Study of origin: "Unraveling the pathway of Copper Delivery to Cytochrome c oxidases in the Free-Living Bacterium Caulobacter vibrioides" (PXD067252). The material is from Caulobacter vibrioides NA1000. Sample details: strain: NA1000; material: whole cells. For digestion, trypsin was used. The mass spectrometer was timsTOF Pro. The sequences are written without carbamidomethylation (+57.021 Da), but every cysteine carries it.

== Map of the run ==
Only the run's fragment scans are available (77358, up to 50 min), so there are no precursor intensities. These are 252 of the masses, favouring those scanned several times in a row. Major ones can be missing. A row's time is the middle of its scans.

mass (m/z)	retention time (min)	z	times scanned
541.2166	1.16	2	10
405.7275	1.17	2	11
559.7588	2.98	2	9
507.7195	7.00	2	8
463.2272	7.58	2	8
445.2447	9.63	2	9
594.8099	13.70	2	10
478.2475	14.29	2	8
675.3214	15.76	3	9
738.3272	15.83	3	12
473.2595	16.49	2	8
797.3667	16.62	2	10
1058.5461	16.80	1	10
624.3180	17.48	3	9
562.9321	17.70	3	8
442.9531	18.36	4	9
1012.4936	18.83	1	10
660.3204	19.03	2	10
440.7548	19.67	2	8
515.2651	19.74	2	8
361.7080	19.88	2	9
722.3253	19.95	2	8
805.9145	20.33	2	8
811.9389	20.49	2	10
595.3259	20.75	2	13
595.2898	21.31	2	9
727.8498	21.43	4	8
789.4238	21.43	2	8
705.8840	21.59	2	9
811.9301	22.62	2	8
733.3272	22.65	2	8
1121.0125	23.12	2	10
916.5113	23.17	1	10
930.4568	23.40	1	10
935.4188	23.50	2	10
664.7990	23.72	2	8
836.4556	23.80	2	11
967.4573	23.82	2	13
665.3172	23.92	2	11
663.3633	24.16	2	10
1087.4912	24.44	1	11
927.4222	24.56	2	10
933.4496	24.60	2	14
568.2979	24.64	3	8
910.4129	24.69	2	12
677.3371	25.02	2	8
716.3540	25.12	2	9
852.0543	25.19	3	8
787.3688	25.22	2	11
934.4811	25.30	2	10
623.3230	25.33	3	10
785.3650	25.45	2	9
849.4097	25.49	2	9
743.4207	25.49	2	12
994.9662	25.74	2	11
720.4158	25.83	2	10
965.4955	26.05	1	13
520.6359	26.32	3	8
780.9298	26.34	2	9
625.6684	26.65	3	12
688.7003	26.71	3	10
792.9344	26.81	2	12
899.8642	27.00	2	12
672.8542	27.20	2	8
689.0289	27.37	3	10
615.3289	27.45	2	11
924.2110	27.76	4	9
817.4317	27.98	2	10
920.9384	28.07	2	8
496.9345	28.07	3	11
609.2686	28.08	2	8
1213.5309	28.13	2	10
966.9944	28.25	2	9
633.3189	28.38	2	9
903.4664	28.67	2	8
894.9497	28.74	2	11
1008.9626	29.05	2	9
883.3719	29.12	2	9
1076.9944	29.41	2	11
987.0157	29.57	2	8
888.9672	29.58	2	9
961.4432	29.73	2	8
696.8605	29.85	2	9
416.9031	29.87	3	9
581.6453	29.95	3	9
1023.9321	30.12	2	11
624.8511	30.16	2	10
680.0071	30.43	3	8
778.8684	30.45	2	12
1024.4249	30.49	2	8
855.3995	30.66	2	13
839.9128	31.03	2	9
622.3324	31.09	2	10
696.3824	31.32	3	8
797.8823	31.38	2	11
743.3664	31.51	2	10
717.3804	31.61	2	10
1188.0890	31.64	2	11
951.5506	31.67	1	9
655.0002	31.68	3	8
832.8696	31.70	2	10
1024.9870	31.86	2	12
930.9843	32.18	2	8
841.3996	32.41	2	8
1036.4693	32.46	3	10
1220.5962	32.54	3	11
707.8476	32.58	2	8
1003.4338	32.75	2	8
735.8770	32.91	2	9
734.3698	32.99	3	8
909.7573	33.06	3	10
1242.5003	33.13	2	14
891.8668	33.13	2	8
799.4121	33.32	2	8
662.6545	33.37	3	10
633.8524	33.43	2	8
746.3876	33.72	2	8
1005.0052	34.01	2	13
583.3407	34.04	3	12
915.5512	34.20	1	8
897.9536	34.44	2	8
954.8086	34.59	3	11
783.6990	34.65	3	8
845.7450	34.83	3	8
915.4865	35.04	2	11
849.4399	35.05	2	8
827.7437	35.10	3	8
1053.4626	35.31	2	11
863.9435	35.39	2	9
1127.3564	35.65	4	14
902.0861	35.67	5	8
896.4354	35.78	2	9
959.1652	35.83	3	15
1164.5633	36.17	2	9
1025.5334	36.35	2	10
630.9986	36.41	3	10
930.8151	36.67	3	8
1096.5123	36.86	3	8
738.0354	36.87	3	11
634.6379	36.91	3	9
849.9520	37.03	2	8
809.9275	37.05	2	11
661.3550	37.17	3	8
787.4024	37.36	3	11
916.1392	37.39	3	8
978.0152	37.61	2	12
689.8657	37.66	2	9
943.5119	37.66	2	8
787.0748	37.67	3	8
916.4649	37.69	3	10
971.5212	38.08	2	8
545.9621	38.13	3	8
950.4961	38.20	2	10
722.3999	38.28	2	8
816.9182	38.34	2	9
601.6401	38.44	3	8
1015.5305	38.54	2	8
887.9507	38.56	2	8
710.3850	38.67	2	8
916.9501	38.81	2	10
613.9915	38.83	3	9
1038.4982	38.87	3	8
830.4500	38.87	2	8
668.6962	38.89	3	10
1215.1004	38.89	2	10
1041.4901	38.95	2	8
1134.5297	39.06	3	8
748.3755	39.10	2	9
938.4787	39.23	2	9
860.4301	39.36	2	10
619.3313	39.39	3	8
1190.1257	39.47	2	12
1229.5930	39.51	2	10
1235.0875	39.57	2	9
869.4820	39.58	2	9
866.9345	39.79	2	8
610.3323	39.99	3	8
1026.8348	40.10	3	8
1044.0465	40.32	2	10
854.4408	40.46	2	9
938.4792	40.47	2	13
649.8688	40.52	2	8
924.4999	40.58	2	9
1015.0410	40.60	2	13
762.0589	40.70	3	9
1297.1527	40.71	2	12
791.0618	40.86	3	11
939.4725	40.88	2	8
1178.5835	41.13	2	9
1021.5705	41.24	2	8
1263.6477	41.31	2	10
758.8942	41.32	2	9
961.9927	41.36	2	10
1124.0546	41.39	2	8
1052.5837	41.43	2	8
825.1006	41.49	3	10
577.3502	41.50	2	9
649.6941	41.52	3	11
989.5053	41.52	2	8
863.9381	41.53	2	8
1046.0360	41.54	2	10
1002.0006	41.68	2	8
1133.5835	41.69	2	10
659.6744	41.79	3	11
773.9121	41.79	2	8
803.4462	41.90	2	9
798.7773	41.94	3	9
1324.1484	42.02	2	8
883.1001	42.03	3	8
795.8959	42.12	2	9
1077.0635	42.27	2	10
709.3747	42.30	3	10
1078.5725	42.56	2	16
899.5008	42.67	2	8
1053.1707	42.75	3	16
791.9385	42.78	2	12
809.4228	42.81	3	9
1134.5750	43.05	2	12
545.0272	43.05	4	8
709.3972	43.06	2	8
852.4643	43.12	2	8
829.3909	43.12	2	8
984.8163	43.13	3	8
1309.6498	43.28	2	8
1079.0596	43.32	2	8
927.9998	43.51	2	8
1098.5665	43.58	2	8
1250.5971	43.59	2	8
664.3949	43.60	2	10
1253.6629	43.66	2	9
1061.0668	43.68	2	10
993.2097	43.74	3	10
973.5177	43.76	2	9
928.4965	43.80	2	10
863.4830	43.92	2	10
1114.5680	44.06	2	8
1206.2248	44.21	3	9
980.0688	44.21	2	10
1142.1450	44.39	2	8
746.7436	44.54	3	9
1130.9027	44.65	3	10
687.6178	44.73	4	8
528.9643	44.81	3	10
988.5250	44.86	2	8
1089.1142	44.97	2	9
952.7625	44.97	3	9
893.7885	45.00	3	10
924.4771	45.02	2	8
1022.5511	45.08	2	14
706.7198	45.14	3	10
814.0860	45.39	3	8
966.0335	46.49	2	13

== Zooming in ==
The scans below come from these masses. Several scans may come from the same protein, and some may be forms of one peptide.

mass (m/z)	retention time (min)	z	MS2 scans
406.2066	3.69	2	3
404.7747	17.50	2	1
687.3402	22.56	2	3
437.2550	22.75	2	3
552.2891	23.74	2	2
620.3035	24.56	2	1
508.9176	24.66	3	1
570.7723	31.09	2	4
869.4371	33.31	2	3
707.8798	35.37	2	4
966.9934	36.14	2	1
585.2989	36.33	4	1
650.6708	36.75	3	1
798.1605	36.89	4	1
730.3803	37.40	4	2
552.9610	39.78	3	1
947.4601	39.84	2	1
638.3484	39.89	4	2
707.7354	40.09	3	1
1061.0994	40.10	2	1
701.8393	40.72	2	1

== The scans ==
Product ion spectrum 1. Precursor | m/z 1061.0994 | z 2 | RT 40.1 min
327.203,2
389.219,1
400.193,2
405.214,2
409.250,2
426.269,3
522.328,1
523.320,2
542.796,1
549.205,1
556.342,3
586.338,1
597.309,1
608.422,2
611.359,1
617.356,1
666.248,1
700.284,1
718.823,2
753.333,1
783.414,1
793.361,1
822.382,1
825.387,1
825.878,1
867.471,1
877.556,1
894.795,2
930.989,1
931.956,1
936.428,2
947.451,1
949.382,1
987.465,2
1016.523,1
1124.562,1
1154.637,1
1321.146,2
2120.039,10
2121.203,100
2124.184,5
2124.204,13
Peaks accounted for: y(5) = 556.34 | b(3) +LNV = 327.20 | b(4) +V = 426.27 | b(16)(2+) = 867.47 | y(14)-NH3(2+) = 783.41 | b(5)-NH3 = 522.33
Interpretation: LNVVLITVDPERDTPAQLK
Conf.: 0.90
Close rivals: none
Protein: SCO1/SenC family protein (CCNA_03618, A0A0H3CC20)

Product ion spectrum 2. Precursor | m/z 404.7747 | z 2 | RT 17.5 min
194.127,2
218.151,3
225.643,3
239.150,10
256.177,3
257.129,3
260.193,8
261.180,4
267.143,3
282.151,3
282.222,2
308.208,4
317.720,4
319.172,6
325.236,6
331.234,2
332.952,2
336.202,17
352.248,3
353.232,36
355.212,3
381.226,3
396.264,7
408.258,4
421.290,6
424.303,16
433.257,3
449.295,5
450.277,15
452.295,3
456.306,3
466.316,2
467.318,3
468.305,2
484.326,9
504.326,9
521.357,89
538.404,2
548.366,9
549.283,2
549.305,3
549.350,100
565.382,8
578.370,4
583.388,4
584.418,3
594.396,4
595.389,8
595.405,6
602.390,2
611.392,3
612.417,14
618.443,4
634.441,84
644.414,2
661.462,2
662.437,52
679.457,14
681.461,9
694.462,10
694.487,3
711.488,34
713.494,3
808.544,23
Peaks accounted for: y(2) +LK = 260.19 | y(5) +RPV = 612.42 | y(6) +V = 711.49 | b(3) +PVR = 353.23 | b(4) +P = 450.28 | b(4)(2+) = 225.64 | b(5) +V = 549.35 | b(6) +L = 662.44 | y(5)-NH3 = 595.39 | y(6)-NH3 = 694.46 | b(3)-NH3 = 336.20 | b(4)-NH3 = 433.26 | b(6)-H2O = 644.41 | a(3) = 325.24 | a(5) = 521.36 | a(6) = 634.44 | prec-NH3(2+) = 396.26 | prec = 808.54 | int. VR = 256.18 | int. VRPV = 452.30
Interpretation: PVRPVLK
Conf.: 0.99
Close rivals: none
Protein: Pirin-like protein CC_0481 (CC_0481, P58112)

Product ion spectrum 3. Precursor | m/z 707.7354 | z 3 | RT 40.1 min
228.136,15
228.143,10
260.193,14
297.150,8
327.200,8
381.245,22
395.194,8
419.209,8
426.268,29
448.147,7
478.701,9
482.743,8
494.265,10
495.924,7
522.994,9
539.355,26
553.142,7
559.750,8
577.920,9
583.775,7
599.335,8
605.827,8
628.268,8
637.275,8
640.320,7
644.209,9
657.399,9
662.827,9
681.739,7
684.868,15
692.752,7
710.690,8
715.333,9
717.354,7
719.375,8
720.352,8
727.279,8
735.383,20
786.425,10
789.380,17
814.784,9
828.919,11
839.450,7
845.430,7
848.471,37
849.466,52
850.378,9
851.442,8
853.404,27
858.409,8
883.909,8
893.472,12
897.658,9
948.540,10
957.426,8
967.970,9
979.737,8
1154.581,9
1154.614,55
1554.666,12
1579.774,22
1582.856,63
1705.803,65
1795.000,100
Peaks accounted for: y(2) +LK = 260.19 | y(6) = 657.40 | y(10) = 1154.61 | y(12)(2+) +VD = 684.87 | y(13)(2+) +T = 735.38 | y(14) +I = 1582.86 | y(15)(2+) +L = 848.47 | y(16) +V = 1795.00 | b(2) +LN = 228.14 | b(3) +V = 327.20 | b(4) +V = 426.27 | b(5) +L = 539.36 | y(15)-H2O(2+) = 839.45
Interpretation: LNVVLITVDPERDTPAQLK
Conf.: 0.99
Close rivals: none
Protein: SCO1/SenC family protein (CCNA_03618, A0A0H3CC20)

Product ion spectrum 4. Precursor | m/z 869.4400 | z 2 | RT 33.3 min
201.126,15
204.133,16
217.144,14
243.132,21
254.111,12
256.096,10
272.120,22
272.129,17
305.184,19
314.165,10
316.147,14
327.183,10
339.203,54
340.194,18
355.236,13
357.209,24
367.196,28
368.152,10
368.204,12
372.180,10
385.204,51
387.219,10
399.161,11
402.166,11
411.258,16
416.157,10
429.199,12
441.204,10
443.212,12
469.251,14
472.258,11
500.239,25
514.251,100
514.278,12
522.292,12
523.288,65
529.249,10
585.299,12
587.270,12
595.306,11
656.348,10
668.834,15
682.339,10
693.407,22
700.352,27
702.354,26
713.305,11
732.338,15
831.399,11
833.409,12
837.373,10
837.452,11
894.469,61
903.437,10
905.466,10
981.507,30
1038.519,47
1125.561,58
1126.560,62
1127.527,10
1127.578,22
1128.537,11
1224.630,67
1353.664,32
Peaks accounted for: y(2) +GK = 204.13 | y(3) +T = 305.18 | y(5) +FA = 523.29 | y(9) = 837.45 | y(10) +G = 894.47 | y(11) +S = 981.51 | y(12) +G = 1038.52 | y(13) +S = 1125.56 | y(14) +V = 1224.63 | y(15) +E = 1353.66 | b(3) +EAA = 272.12 | b(4) +I = 385.20 | b(5) +E = 514.25 | b(7) +VS = 700.35 | y(15)-NH3(2+) = 668.83 | b(3)-H2O = 254.11 | b(4)-H2O = 367.20 | b(6)-H2O = 595.31 | b(7)-H2O = 682.34 | int. IE = 243.13 | y(13) iso1 = 1126.56
Interpretation: EAAIEVSGSGSGAVFATGK
Conf.: 0.99
Close rivals: none
Protein: Pectin lyase-related protein (CCNA_03521, A0A0H3CDA9)

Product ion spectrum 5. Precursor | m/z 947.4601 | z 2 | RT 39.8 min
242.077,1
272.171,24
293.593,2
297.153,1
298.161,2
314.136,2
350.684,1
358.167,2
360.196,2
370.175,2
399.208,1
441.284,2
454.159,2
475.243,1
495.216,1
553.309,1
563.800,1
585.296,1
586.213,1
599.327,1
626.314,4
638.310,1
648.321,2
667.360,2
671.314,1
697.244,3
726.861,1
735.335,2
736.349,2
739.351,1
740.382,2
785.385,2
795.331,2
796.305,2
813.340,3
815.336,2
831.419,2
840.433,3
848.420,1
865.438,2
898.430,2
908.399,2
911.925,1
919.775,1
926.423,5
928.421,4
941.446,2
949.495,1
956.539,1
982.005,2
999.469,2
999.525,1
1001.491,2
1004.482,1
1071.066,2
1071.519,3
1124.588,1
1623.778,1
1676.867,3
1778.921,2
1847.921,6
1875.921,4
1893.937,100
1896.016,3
Peaks accounted for: y(2) +PR = 272.17 | y(5) +NFD = 648.32 | y(6) +S = 735.34 | y(7) +L = 848.42 | y(15) = 1778.92 | b(3) +DTP = 314.14 | b(6) +AQL = 626.31 | y(3)-NH3 = 370.18 | b(5)-H2O = 495.22 | b(8)-H2O = 865.44 | prec = 1893.94
Interpretation: DTPAQLKEYLSNFDPR
Conf.: 0.90
Close rivals: none
Protein: SCO1/SenC family protein (CCNA_03618, A0A0H3CC20)
Further peaks fit a co-eluting peptide: SGDNPDQVIPGLM[+15.9949]AVGEAACVSVHGANR, charge 3, m/z 946.45; its peaks: y(3) = 360.20 | b(6) = 586.21 | y(7) = 740.38 | b(8) = 813.34 | b(9) = 926.42

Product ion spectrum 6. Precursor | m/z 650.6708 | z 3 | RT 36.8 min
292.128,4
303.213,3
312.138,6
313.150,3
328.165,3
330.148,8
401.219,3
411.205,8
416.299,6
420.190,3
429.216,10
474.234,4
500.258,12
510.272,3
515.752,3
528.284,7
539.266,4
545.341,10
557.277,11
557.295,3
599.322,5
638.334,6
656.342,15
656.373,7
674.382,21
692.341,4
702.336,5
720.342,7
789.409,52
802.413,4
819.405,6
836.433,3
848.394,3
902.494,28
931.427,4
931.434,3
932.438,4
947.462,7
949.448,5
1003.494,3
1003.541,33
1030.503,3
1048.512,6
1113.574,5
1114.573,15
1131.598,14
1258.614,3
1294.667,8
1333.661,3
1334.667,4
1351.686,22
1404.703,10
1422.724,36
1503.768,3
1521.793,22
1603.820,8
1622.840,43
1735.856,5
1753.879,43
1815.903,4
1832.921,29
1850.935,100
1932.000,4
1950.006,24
Peaks accounted for: y(2) +KR = 303.21 | y(3) +L = 416.30 | y(4) +E = 545.34 | y(5) +E = 674.38 | y(6) +D = 789.41 | y(7) +L = 902.49 | y(8) +T = 1003.54 | y(9) +Q = 1131.60 | y(10) +Y = 1294.67 | y(11) +G = 1351.69 | y(12) +A = 1422.72 | y(13) +V = 1521.79 | y(14) +T = 1622.84 | y(15) +M = 1753.88 | y(16) +P = 1850.94 | b(3) +VPM = 328.17 | b(4) +T = 429.22 | b(5) +V = 528.28 | b(6) +A = 599.32 | b(7) +G = 656.34 | b(8) +Y = 819.41 | b(9) +Q = 947.46 | b(10) +T = 1048.51 | y(5)-H2O = 656.37 | y(9)-NH3 = 1114.57 | y(9)-H2O(2+) = 557.30 | y(11)-NH3 = 1334.67 | y(12)-H2O = 1404.70 | y(13)-H2O = 1503.77 | y(15)-H2O = 1735.86 | y(16)-H2O = 1832.92 | b(4)-H2O = 411.21 | b(5)-H2O = 510.27 | b(7)-H2O = 638.33 | b(10)-H2O = 1030.50 | b(12)-H2O = 1258.61 | a(4) = 401.22 | prec = 1950.01 | int. YQ = 292.13 | int. PMT-H2O = 312.14 | int. PMT = 330.15 | int. AGYQ = 420.19 | int. PMTVAG = 557.28
Interpretation: VPMTVAGYQTLDEELKR
Conf.: 0.99
Close rivals: none
Protein: Transcription elongation factor GreA (greA, B8H1V7)

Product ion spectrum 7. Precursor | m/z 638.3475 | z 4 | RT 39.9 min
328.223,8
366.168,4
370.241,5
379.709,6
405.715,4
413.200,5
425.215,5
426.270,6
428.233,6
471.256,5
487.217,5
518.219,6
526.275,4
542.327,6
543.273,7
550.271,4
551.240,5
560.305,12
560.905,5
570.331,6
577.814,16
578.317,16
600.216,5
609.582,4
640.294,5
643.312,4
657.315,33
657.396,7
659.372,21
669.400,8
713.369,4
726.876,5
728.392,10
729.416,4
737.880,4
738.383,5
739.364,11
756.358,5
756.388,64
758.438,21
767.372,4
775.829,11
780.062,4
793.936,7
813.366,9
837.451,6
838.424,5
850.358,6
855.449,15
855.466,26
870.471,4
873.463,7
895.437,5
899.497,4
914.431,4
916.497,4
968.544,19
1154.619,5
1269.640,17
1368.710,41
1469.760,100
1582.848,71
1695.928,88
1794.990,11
Relative to scan 3, this peptide measures about 429.18 Da heavier. Recurring here: that scan's y(6), y(10), y(14) and y(16). Moved by the same mass: scan 3's b(2) to 657.32 (b(6) here), b(3) to 756.39 (b(7) here), b(4) to 855.45 (b(8) here), b(5) to 968.54 (b(9) here).
Peaks accounted for: y(6) = 657.40 | y(10) = 1154.62 | y(10)(2+) = 577.81 | y(11) +D = 1269.64 | y(12) +V = 1368.71 | y(13) +T = 1469.76 | y(14) +I = 1582.85 | y(15) +L = 1695.93 | y(16) +V = 1794.99 | b(5) = 543.27 | b(6) +N = 657.32 | b(7) +V = 756.39 | b(8) +V = 855.45 | b(8)(2+) = 428.23 | b(9) +L = 968.54 | y(13)-NH3(2+) = 726.88 | b(6)-NH3 = 640.29 | b(7)-H2O = 738.38 | b(7)-NH3 = 739.36 | b(8)-H2O = 837.45 | b(8)-NH3 = 838.42 | a(7) = 728.39 | int. LIT = 328.22 | int. TVDP = 413.20 | int. LNVV = 426.27 | int. DKLN = 471.26 | y(10)(2+) iso1 = 578.32
Interpretation: DADKLNVVLITVDPERDTPAQLK
Conf.: 0.90
Close rivals: none
Protein: SCO1/SenC family protein (CCNA_03618, A0A0H3CC20)

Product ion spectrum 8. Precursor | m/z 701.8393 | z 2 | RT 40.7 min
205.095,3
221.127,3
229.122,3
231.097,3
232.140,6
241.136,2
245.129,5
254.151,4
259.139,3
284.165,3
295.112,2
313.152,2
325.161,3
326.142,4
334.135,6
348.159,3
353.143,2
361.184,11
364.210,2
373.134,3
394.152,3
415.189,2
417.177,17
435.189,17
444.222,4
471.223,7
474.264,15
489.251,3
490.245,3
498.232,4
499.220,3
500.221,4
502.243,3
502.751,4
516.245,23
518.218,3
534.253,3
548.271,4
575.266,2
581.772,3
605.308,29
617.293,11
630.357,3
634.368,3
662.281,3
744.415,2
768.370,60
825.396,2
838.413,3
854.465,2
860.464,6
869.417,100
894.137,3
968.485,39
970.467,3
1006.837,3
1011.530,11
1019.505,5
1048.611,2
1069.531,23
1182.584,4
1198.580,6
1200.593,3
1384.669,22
Peaks accounted for: y(2) +GR = 232.14 | y(3) +E = 361.18 | y(4) +L = 474.26 | y(5) +M = 605.31 | y(6) +Y = 768.37 | y(7) +T = 869.42 | y(8) +V = 968.49 | y(9) +T = 1069.53 | y(10) +E = 1198.58 | b(2) +GF = 205.10 | b(3) +E = 334.14 | b(4) +T = 435.19 | b(5) +V = 534.25 | b(4)-H2O = 417.18 | b(5)-H2O = 516.25 | b(6)-H2O = 617.29 | int. ET = 231.10 | int. ML = 245.13 | int. YM = 295.11
Interpretation: GFETVTYMLEGR
Conf.: 0.99
Close rivals: none
Protein: Pirin-like protein CC_0481 (CC_0481, P58112)

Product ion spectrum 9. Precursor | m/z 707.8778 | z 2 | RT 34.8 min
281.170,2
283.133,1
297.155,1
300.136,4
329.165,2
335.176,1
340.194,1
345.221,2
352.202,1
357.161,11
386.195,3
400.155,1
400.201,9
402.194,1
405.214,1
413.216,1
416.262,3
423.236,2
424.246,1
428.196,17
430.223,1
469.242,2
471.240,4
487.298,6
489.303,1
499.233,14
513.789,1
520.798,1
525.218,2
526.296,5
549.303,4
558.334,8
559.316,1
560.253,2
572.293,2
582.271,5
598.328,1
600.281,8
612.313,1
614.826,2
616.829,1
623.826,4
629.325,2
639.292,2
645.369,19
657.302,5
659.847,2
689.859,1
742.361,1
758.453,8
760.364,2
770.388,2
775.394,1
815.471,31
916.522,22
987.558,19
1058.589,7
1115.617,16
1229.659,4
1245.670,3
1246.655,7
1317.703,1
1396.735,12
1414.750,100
Peaks accounted for: y(3) +LGR = 345.22 | y(4) +A = 416.26 | y(5) +A = 487.30 | y(6) +A = 558.33 | y(7) +S = 645.37 | y(8) +L = 758.45 | y(9) +G = 815.47 | y(10) +T = 916.52 | y(11) +A = 987.56 | y(12) +A = 1058.59 | y(13) +G = 1115.62 | y(14) +M = 1246.66 | y(14)(2+) = 623.83 | y(15) +A = 1317.70 | b(3) +PAM = 300.14 | b(4) +G = 357.16 | b(5) +A = 428.20 | b(6) +A = 499.23 | b(7) +T = 600.28 | b(8) +G = 657.30 | b(9) +L = 770.39 | y(12)-H2O(2+) = 520.80 | y(13)-H2O(2+) = 549.30 | y(14)-H2O(2+) = 614.83 | b(7)-H2O = 582.27 | b(8)-H2O = 639.29 | a(4) = 329.17 | a(5) = 400.20 | a(6) = 471.24 | prec = 1414.75
Interpretation: PAMGAATGLSAAALGR
Conf.: 0.99
Close rivals: none
Protein: TolA protein (tolA, A0A0H3CD06)

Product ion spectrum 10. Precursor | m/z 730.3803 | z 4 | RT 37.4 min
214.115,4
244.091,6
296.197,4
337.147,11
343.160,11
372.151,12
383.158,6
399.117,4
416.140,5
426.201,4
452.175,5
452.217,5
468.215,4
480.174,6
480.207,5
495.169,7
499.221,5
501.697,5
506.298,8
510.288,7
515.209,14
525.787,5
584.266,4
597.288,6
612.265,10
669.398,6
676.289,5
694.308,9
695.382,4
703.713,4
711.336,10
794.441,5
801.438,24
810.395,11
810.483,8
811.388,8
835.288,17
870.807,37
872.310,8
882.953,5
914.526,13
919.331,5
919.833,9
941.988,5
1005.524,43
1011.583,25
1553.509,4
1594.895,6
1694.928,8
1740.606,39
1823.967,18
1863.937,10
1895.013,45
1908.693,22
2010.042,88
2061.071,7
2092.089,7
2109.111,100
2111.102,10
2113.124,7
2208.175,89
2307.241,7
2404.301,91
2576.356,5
Peaks accounted for: y(7) = 810.48 | y(14) = 1694.93 | y(15) +E = 1823.97 | y(16) +A = 1895.01 | y(17) +D = 2010.04 | y(17)(2+) = 1005.52 | y(18) +V = 2109.11 | y(18)(3+) = 703.71 | y(19) +V = 2208.18 | y(20) +V = 2307.24 | y(21) +P = 2404.30 | y(23) +GD = 2576.36 | b(2) +VN = 214.12 | b(3) +E = 343.16 | b(5) +GD = 515.21 | b(6) +P = 612.27 | b(7) +V = 711.34 | b(8) +V = 810.40 | y(18)-NH3 = 2092.09 | b(4)-NH3 = 383.16 | b(7)-NH3 = 694.31 | a(6) = 584.27 | int. NE = 244.09 | int. PVV = 296.20 | int. NEGD = 416.14 | int. PVVVD = 510.29
Interpretation: VNEGDPVVVDAETQEAWLRPRPDVVK
Conf.: 0.90
Close rivals: none
Protein: phosphoenolpyruvate--protein phosphotransferase (ptsP, A0A0H3C823)
Further peaks fit a co-eluting peptide: ADMDDHAHHMMMMDAPAPLDANAIVAK, charge 4, m/z 730.57; its peaks: y(9) = 914.53 | y(10) = 1011.58 | b(15) = 1740.61 | b(17) = 1908.69

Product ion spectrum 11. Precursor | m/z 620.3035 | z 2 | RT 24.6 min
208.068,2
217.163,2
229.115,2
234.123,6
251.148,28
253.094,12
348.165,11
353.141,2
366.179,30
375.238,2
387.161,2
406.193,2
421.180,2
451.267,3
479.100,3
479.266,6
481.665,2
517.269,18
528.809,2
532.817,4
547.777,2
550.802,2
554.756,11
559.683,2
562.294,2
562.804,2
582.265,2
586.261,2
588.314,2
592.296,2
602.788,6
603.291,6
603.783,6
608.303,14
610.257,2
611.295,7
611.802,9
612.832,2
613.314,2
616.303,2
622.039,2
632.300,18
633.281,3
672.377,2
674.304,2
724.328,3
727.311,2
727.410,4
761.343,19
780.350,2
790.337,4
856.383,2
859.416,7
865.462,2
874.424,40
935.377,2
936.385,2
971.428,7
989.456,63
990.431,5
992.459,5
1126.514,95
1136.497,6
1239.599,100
Peaks accounted for: y(4) = 517.27 | y(5) +D = 632.30 | y(6) +E = 761.34 | y(7) +L = 874.42 | y(8) +D = 989.46 | y(9) +H = 1126.51 | b(2) +LH = 251.15 | b(3) +D = 366.18 | b(4) +L = 479.27 | b(5) +E = 608.30 | y(3)-NH3 = 387.16 | y(8)-H2O = 971.43 | y(9)-H2O(2+) = 554.76 | b(3)-H2O = 348.17 | a(4) = 451.27 | prec-H2O(2+) = 611.30 | prec = 1239.60 | int. HD = 253.09 | prec-H2O(2+) iso1 = 611.80
Interpretation: LHDLEDLNDR
Conf.: 0.99
Close rivals: none
Protein: phosphoenolpyruvate--protein phosphotransferase (ptsP, A0A0H3C823)

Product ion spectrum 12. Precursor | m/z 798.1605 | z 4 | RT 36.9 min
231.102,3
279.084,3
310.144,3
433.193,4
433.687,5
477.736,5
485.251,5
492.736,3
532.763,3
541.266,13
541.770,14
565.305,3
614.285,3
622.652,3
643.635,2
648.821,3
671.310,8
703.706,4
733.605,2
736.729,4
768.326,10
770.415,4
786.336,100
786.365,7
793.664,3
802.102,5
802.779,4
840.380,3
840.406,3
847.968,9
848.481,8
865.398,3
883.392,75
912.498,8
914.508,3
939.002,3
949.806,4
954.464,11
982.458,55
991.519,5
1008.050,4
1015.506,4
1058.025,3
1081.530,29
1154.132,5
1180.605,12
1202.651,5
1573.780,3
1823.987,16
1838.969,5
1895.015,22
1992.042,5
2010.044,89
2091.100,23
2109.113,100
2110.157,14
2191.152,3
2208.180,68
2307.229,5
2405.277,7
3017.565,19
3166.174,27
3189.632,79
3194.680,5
Against scan 10, the neutral mass is about 271.12 Da heavier. Shared peaks include that scan's y(15), y(16), y(17), y(18), y(18)(3+), y(19) and y(20). Shifted by that mass: scan 10's b(3) to 614.29 (b(5) here), b(5) to 786.34 (b(7) here), b(6) to 883.39 (b(8) here), b(7) to 982.46 (b(9) here), b(8) to 1081.53 (b(10) here).
Peaks accounted for: y(14)(2+) = 847.97 | y(15) +E = 1823.99 | y(15)(2+) = 912.50 | y(16) +A = 1895.02 | y(17) +D = 2010.04 | y(18) +V = 2109.11 | y(18)(3+) = 703.71 | y(19) +V = 2208.18 | y(19)(3+) = 736.73 | y(20) +V = 2307.23 | y(20)(2+) = 1154.13 | y(21)(2+) +P = 1202.65 | y(21)(3+) = 802.10 | b(4) = 485.25 | b(5) +E = 614.29 | b(6) +G = 671.31 | b(7) +D = 786.34 | b(8) +P = 883.39 | b(9) +V = 982.46 | b(10) +V = 1081.53 | b(10)(2+) = 541.27 | b(11) +V = 1180.61 | y(16)-H2O(2+) = 939.00 | y(17)-H2O = 1992.04 | y(18)-H2O = 2091.10 | y(19)-NH3 = 2191.15 | b(7)-H2O = 768.33 | b(8)-H2O(2+) = 433.19 | b(8)-NH3(2+) = 433.69 | a(9) = 954.46 | prec-H2O(4+) = 793.66 | prec = 3189.63 | int. PRPDV = 565.31 | b(10)(2+) iso1 = 541.77
Interpretation: DRVNEGDPVVVDAETQEAWLRPRPDVVK
Conf.: 0.90
Close rivals: none
Protein: phosphoenolpyruvate--protein phosphotransferase (ptsP, A0A0H3C823)

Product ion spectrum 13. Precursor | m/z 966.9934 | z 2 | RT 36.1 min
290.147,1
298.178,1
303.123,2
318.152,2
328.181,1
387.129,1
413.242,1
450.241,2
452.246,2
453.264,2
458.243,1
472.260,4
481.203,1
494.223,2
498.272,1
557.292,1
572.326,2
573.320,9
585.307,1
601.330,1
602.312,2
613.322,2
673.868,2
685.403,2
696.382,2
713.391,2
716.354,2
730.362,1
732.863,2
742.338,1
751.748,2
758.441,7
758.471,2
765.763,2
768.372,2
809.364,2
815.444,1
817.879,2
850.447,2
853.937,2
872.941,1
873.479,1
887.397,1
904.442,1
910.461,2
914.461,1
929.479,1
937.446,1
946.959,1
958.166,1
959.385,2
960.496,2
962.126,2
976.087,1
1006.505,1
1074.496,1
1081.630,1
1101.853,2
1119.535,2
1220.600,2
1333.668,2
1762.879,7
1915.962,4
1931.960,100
Peaks accounted for: y(5) = 573.32 | y(7) +GK = 758.44 | y(8) +N[+0.9840] = 873.48 | y(10) +DM = 1119.54 | y(11) +T = 1220.60 | y(12) +L = 1333.67 | y(16) = 1762.88 | y(17)(2+) +G = 910.46 | b(5) = 472.26 | b(7) +QL = 713.39 | b(9) +TD = 929.48 | y(16)-H2O(2+) = 872.94 | b(7)-NH3 = 696.38 | a(7) = 685.40
Interpretation: IGGPFQLTDMN[+0.9840]GKPVTEK
Conf.: 0.98
Close rivals: none
Protein: SCO1/SenC family protein (CCNA_03618, A0A0H3CC20)

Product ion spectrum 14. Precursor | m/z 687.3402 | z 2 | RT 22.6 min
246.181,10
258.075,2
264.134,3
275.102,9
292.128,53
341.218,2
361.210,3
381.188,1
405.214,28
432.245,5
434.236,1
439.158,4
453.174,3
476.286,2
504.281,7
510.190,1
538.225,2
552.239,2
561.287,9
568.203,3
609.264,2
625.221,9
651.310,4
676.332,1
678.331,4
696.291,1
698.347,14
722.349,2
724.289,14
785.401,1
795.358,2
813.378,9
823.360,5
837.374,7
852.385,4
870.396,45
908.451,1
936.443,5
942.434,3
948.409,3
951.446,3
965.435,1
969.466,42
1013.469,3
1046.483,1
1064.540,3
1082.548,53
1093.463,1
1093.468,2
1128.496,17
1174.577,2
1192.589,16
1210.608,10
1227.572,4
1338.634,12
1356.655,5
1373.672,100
Peaks accounted for: y(2) +VK = 246.18 | y(3) +D = 361.21 | y(4) +A = 432.25 | y(5) +E = 561.29 | y(6) +H = 698.35 | y(8) +GD = 870.40 | y(9) +V = 969.47 | y(10) +I = 1082.55 | y(11) +Q = 1210.61 | b(2) +YQ = 292.13 | b(3) +I = 405.21 | b(4) +V = 504.28 | b(6) +GD = 676.33 | b(8) +HE = 942.43 | b(9) +A = 1013.47 | b(10) +D = 1128.50 | b(11) +V = 1227.57 | y(7)-H2O = 795.36 | y(8)-H2O = 852.39 | y(9)-H2O = 951.45 | y(10)-H2O = 1064.54 | y(11)-H2O = 1192.59 | b(2)-NH3 = 275.10 | a(2) = 264.13 | a(4) = 476.29 | prec-H2O(2+) = 678.33 | prec = 1373.67 | int. QIV = 341.22 | int. GDHE = 439.16 | int. DHEA = 453.17
Interpretation: YQIVGDHEADVK
Conf.: 0.99
Close rivals: none
Protein: Transcription elongation factor GreA (greA, B8H1V7)

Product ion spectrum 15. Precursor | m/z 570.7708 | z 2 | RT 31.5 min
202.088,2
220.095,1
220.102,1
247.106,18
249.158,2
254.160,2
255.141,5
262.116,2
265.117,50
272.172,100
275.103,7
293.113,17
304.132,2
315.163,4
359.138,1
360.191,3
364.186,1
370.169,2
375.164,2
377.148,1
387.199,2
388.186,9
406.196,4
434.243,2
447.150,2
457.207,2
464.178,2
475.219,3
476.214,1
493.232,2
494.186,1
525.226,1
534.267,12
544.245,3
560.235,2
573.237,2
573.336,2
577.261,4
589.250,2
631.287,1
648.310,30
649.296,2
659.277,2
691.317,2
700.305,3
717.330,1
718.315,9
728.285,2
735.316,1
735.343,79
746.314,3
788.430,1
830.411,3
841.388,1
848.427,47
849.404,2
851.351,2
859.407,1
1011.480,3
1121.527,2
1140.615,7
Relative to scan 5, this peptide measures about 753.38 Da lighter. Shared peaks include that scan's y(2), y(5), y(6) and y(7).
Peaks accounted for: y(2) +PR = 272.17 | y(3) +D = 387.20 | y(4) +F = 534.27 | y(5) +N = 648.31 | y(6) +S = 735.34 | y(7) +L = 848.43 | y(8) +Y = 1011.48 | b(2) +EY = 293.11 | b(3) +L = 406.20 | b(4) +S = 493.23 | y(2)-H2O = 254.16 | y(3)-NH3 = 370.17 | y(5)-NH3 = 631.29 | y(6)-H2O = 717.33 | y(6)-NH3 = 718.32 | y(7)-H2O = 830.41 | b(2)-H2O = 275.10 | b(3)-H2O = 388.19 | b(4)-H2O = 475.22 | b(7)-H2O = 851.35 | a(2) = 265.12 | int. YLS = 364.19 | int. NFD = 377.15 | int. SNFD = 464.18
Interpretation: EYLSNFDPR
Conf.: 0.99
Close rivals: none
Protein: SCO1/SenC family protein (CCNA_03618, A0A0H3CC20)

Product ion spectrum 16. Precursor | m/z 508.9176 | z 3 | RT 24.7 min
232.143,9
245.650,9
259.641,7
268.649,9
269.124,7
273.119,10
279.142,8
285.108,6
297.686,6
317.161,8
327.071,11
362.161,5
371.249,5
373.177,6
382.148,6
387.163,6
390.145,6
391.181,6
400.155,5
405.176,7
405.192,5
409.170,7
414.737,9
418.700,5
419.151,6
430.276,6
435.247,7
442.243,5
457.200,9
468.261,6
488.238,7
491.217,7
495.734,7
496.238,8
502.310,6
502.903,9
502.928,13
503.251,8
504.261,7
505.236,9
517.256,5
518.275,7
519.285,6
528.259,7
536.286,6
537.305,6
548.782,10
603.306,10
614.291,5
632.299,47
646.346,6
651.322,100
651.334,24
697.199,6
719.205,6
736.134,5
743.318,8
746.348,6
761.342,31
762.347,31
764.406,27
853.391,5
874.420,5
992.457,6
Relative to scan 11, the neutral mass is about 285.14 Da heavier. The peaks in common include that scan's y(5), y(6) and y(7). Moved by the same mass: that scan's b(2) to 536.29 (b(4) here), b(3) to 651.32 (b(5) here), b(4) to 764.41 (b(6) here).
Peaks accounted for: y(5) = 632.30 | y(6) +E = 761.34 | y(7) +L = 874.42 | b(4) = 536.29 | b(4)(2+) = 268.65 | b(5) +D = 651.32 | b(6) +L = 764.41 | y(2)-NH3 = 273.12 | y(3)-NH3 = 387.16 | y(5)-H2O = 614.29 | y(6)-H2O = 743.32 | b(2)-NH3 = 269.12 | b(4)-H2O = 518.28 | b(4)-H2O(2+) = 259.64 | b(5)-H2O(2+) = 317.16 | b(8)-H2O(2+) = 495.73 | prec-NH3(3+) = 503.25 | b(8)-H2O(2+) iso1 = 496.24
Interpretation: ERLHDLEDLNDR
Conf.: 0.90
Close rivals: none
Protein: phosphoenolpyruvate--protein phosphotransferase (ptsP, A0A0H3C823)

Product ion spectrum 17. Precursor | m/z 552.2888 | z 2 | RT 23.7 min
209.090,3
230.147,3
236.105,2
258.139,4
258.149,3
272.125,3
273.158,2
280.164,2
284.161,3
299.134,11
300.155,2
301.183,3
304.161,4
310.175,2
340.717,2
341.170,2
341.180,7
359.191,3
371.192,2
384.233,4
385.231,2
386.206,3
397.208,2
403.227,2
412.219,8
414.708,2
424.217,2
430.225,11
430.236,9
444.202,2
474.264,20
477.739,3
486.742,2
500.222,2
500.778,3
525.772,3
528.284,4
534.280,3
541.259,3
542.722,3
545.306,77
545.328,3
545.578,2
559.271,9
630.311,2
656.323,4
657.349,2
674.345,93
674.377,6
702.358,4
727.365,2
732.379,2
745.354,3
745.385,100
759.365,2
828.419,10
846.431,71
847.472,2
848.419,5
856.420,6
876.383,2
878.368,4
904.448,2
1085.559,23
Peaks accounted for: y(2) +ER = 304.16 | y(3) +V = 403.23 | y(4) +A = 474.26 | y(5) +A = 545.31 | y(5)(2+) = 273.16 | y(6) +E = 674.35 | y(7) +A = 745.39 | y(8) +T = 846.43 | b(3) +SGL = 258.15 | b(4) +T = 359.19 | b(5) +A = 430.23 | b(6) +E = 559.27 | b(7) +A = 630.31 | y(3)-NH3 = 386.21 | y(5)-NH3 = 528.28 | y(7)-H2O = 727.37 | y(8)-H2O = 828.42 | y(8)-H2O(2+) = 414.71 | b(4)-H2O = 341.18 | b(5)-H2O = 412.22 | b(6)-H2O = 541.26 | a(3) = 230.15 | int. AEA = 272.13 | int. AVE = 300.16 | int. EAAV = 371.19
Interpretation: SGLTAEAAVER
Conf.: 0.99
Close rivals: none
Protein: phosphoenolpyruvate--protein phosphotransferase (ptsP, A0A0H3C823)

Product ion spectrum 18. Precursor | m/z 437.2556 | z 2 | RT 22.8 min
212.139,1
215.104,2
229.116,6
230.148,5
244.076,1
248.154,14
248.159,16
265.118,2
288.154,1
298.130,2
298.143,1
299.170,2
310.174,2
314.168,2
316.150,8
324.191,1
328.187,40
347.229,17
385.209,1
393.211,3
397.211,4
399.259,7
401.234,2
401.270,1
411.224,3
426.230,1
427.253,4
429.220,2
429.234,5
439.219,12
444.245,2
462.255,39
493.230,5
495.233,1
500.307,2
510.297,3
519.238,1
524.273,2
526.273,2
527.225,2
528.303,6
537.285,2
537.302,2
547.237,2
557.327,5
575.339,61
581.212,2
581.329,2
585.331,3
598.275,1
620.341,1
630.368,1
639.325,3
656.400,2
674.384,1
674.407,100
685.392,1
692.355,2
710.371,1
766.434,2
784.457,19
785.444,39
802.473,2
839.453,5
Peaks accounted for: y(2) +TK = 248.16 | y(3) +V = 347.23 | y(4) +D = 462.26 | y(5) +I = 575.34 | y(6) +V = 674.41 | y(7) +Q = 802.47 | b(3) +AQV = 299.17 | y(2)-H2O = 230.15 | y(4)-H2O = 444.25 | y(5)-H2O = 557.33 | y(6)-H2O = 656.40 | y(7)-H2O = 784.46 | y(7)-NH3 = 785.44 | b(7)-NH3 = 710.37 | int. DV = 215.10 | int. ID = 229.12 | int. DVT = 316.15 | int. VID = 328.19 | int. VIDV = 427.25 | int. IDVT = 429.23
Interpretation: AQVIDVTK
Conf.: 0.99
Close rivals: none
Protein: Transcription elongation factor GreA (greA, B8H1V7)

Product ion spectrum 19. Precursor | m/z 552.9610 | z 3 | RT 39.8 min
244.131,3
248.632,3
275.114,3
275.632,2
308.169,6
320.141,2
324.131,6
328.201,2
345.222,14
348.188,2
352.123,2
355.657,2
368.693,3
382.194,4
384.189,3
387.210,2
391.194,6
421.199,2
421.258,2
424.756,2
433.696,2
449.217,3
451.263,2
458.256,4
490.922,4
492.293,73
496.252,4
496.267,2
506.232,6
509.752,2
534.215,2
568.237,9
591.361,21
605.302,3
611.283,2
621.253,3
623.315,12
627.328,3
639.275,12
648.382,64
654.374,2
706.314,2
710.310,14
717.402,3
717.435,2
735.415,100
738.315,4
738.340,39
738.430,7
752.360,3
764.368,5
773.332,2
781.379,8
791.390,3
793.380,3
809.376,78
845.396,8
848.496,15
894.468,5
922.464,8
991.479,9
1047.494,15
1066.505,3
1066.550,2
Peaks accounted for: y(3) +LGR = 345.22 | y(4) +F = 492.29 | y(5) +V = 591.36 | y(6) +G = 648.38 | y(7) +S = 735.42 | y(8) +L = 848.50 | y(8)(2+) = 424.76 | b(3) +VAH = 308.17 | b(6) +DTV = 623.32 | b(7) +D = 738.34 | b(8) +A = 809.38 | b(9) +L = 922.46 | b(11) +SG = 1066.51 | y(3)-NH3 = 328.20 | y(7)-H2O = 717.40 | y(9)-H2O(2+) = 451.26 | b(5)-H2O = 506.23 | b(6)-H2O = 605.30 | b(10)-H2O = 991.48 | a(8) = 781.38 | a(9) = 894.47 | int. AHD = 324.13 | int. SGVF = 391.19
Interpretation: VAHDTVDALSGVFLGR
Conf.: 0.99
Close rivals: none
Protein: Pirin-like protein CC_0481 (CC_0481, P58112)

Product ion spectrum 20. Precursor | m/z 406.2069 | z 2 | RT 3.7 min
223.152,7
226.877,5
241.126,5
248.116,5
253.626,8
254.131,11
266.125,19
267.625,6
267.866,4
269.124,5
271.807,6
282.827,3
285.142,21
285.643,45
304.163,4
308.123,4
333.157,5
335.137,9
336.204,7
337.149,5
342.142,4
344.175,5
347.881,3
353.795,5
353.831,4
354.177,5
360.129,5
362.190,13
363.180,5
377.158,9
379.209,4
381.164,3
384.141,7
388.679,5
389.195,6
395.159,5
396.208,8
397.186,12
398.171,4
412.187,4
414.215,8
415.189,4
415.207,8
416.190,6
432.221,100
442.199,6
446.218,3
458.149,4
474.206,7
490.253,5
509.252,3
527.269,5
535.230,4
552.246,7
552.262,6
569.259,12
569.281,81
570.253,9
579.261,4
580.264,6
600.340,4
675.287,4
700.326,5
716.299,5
Peaks accounted for: none made
Interpretation: no peptide assigned

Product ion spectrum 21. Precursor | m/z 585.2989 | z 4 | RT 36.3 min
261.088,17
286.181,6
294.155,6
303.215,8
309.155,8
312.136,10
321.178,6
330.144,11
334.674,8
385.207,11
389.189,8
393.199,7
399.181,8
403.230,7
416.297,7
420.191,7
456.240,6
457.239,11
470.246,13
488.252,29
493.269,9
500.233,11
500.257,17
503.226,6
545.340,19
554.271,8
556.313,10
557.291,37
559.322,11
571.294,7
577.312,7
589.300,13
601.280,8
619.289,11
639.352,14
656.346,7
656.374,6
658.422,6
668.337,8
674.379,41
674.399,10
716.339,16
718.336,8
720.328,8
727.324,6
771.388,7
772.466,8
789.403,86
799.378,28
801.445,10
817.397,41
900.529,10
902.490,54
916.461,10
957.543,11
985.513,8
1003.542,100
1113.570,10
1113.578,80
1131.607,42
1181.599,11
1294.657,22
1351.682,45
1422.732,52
Against scan 6, the neutral mass is about 388.18 Da heavier. Recurring here: that scan's y(5), y(6), y(7), y(8), y(9), y(10), y(11) and y(12). Shifted by that mass: that scan's b(3) to 716.34 (b(6) here), b(4) to 817.40 (b(7) here), b(5) to 916.46 (b(8) here).
Peaks accounted for: y(2) +KR = 303.22 | y(3) +L = 416.30 | y(4) +E = 545.34 | y(5) +E = 674.38 | y(6) +D = 789.40 | y(7) +L = 902.49 | y(8) +T = 1003.54 | y(9) +Q = 1131.61 | y(10) +Y = 1294.66 | y(11) +G = 1351.68 | y(12) +A = 1422.73 | b(2) +ME = 261.09 | b(3) +K = 389.19 | b(4) +V = 488.25 | b(6) +PM = 716.34 | b(7) +T = 817.40 | b(8) +V = 916.46 | b(12)(2+) = 668.34 | y(5)-H2O = 656.37 | y(6)-H2O = 771.39 | y(8)-H2O = 985.51 | y(8)-H2O(2+) = 493.27 | y(9)-H2O = 1113.58 | y(9)-H2O(2+) = 557.29 | b(4)-H2O = 470.25 | b(7)-H2O = 799.38
Interpretation: MEKVPMTVAGYQTLDEELKR
Conf.: 0.99
Close rivals: none
Protein: Transcription elongation factor GreA (greA, B8H1V7)

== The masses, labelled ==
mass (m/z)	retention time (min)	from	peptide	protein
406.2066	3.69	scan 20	not assigned	-
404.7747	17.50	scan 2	PVRPVLK	CC_0481
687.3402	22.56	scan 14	YQIVGDHEADVK	greA
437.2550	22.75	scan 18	AQVIDVTK	greA
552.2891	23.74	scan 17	SGLTAEAAVER	ptsP
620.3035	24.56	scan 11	LHDLEDLNDR	ptsP
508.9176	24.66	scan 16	ERLHDLEDLNDR	ptsP
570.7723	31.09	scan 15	EYLSNFDPR	SCO1/SenC family protein (A0A0H3CC20)
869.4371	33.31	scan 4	EAAIEVSGSGSGAVFATGK	Pectin lyase-related protein (A0A0H3CDA9)
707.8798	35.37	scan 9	PAMGAATGLSAAALGR	tolA
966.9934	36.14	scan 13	IGGPFQLTDMN[+0.9840]GKPVTEK	SCO1/SenC family protein (A0A0H3CC20)
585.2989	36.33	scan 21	MEKVPMTVAGYQTLDEELKR	greA
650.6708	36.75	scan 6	VPMTVAGYQTLDEELKR	greA
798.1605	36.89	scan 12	DRVNEGDPVVVDAETQEAWLRPRPDVVK	ptsP
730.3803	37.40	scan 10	VNEGDPVVVDAETQEAWLRPRPDVVK	ptsP
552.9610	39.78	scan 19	VAHDTVDALSGVFLGR	CC_0481
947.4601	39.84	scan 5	DTPAQLKEYLSNFDPR	SCO1/SenC family protein (A0A0H3CC20)
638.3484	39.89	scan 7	DADKLNVVLITVDPERDTPAQLK	SCO1/SenC family protein (A0A0H3CC20)
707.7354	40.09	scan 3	LNVVLITVDPERDTPAQLK	SCO1/SenC family protein (A0A0H3CC20)
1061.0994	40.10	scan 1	LNVVLITVDPERDTPAQLK	SCO1/SenC family protein (A0A0H3CC20)
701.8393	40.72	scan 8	GFETVTYMLEGR	CC_0481

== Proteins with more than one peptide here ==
- Scans 1, 3, 5, 7, 13 and 15: 5 peptides of SCO1/SenC family protein (CCNA_03618, A0A0H3CC20). These scans cover residues 34-51 and 88-119 of its 190 residues.
- Scans 2, 8 and 19: 3 peptides of Pirin-like protein CC_0481 (CC_0481, P58112). These scans cover residues 2-8, 63-74 and 209-224 of its 276 residues.
- Scans 6, 14, 18 and 21: 4 peptides of Transcription elongation factor GreA (greA, B8H1V7). These scans cover residues 1-20, 72-79 and 104-115 of its 157 residues.
- Scans 10, 11, 12, 16 and 17: 5 peptides of phosphoenolpyruvate--protein phosphotransferase (ptsP, A0A0H3C823). These scans cover residues 276-286, 305-316 and 389-416 of its 754 residues.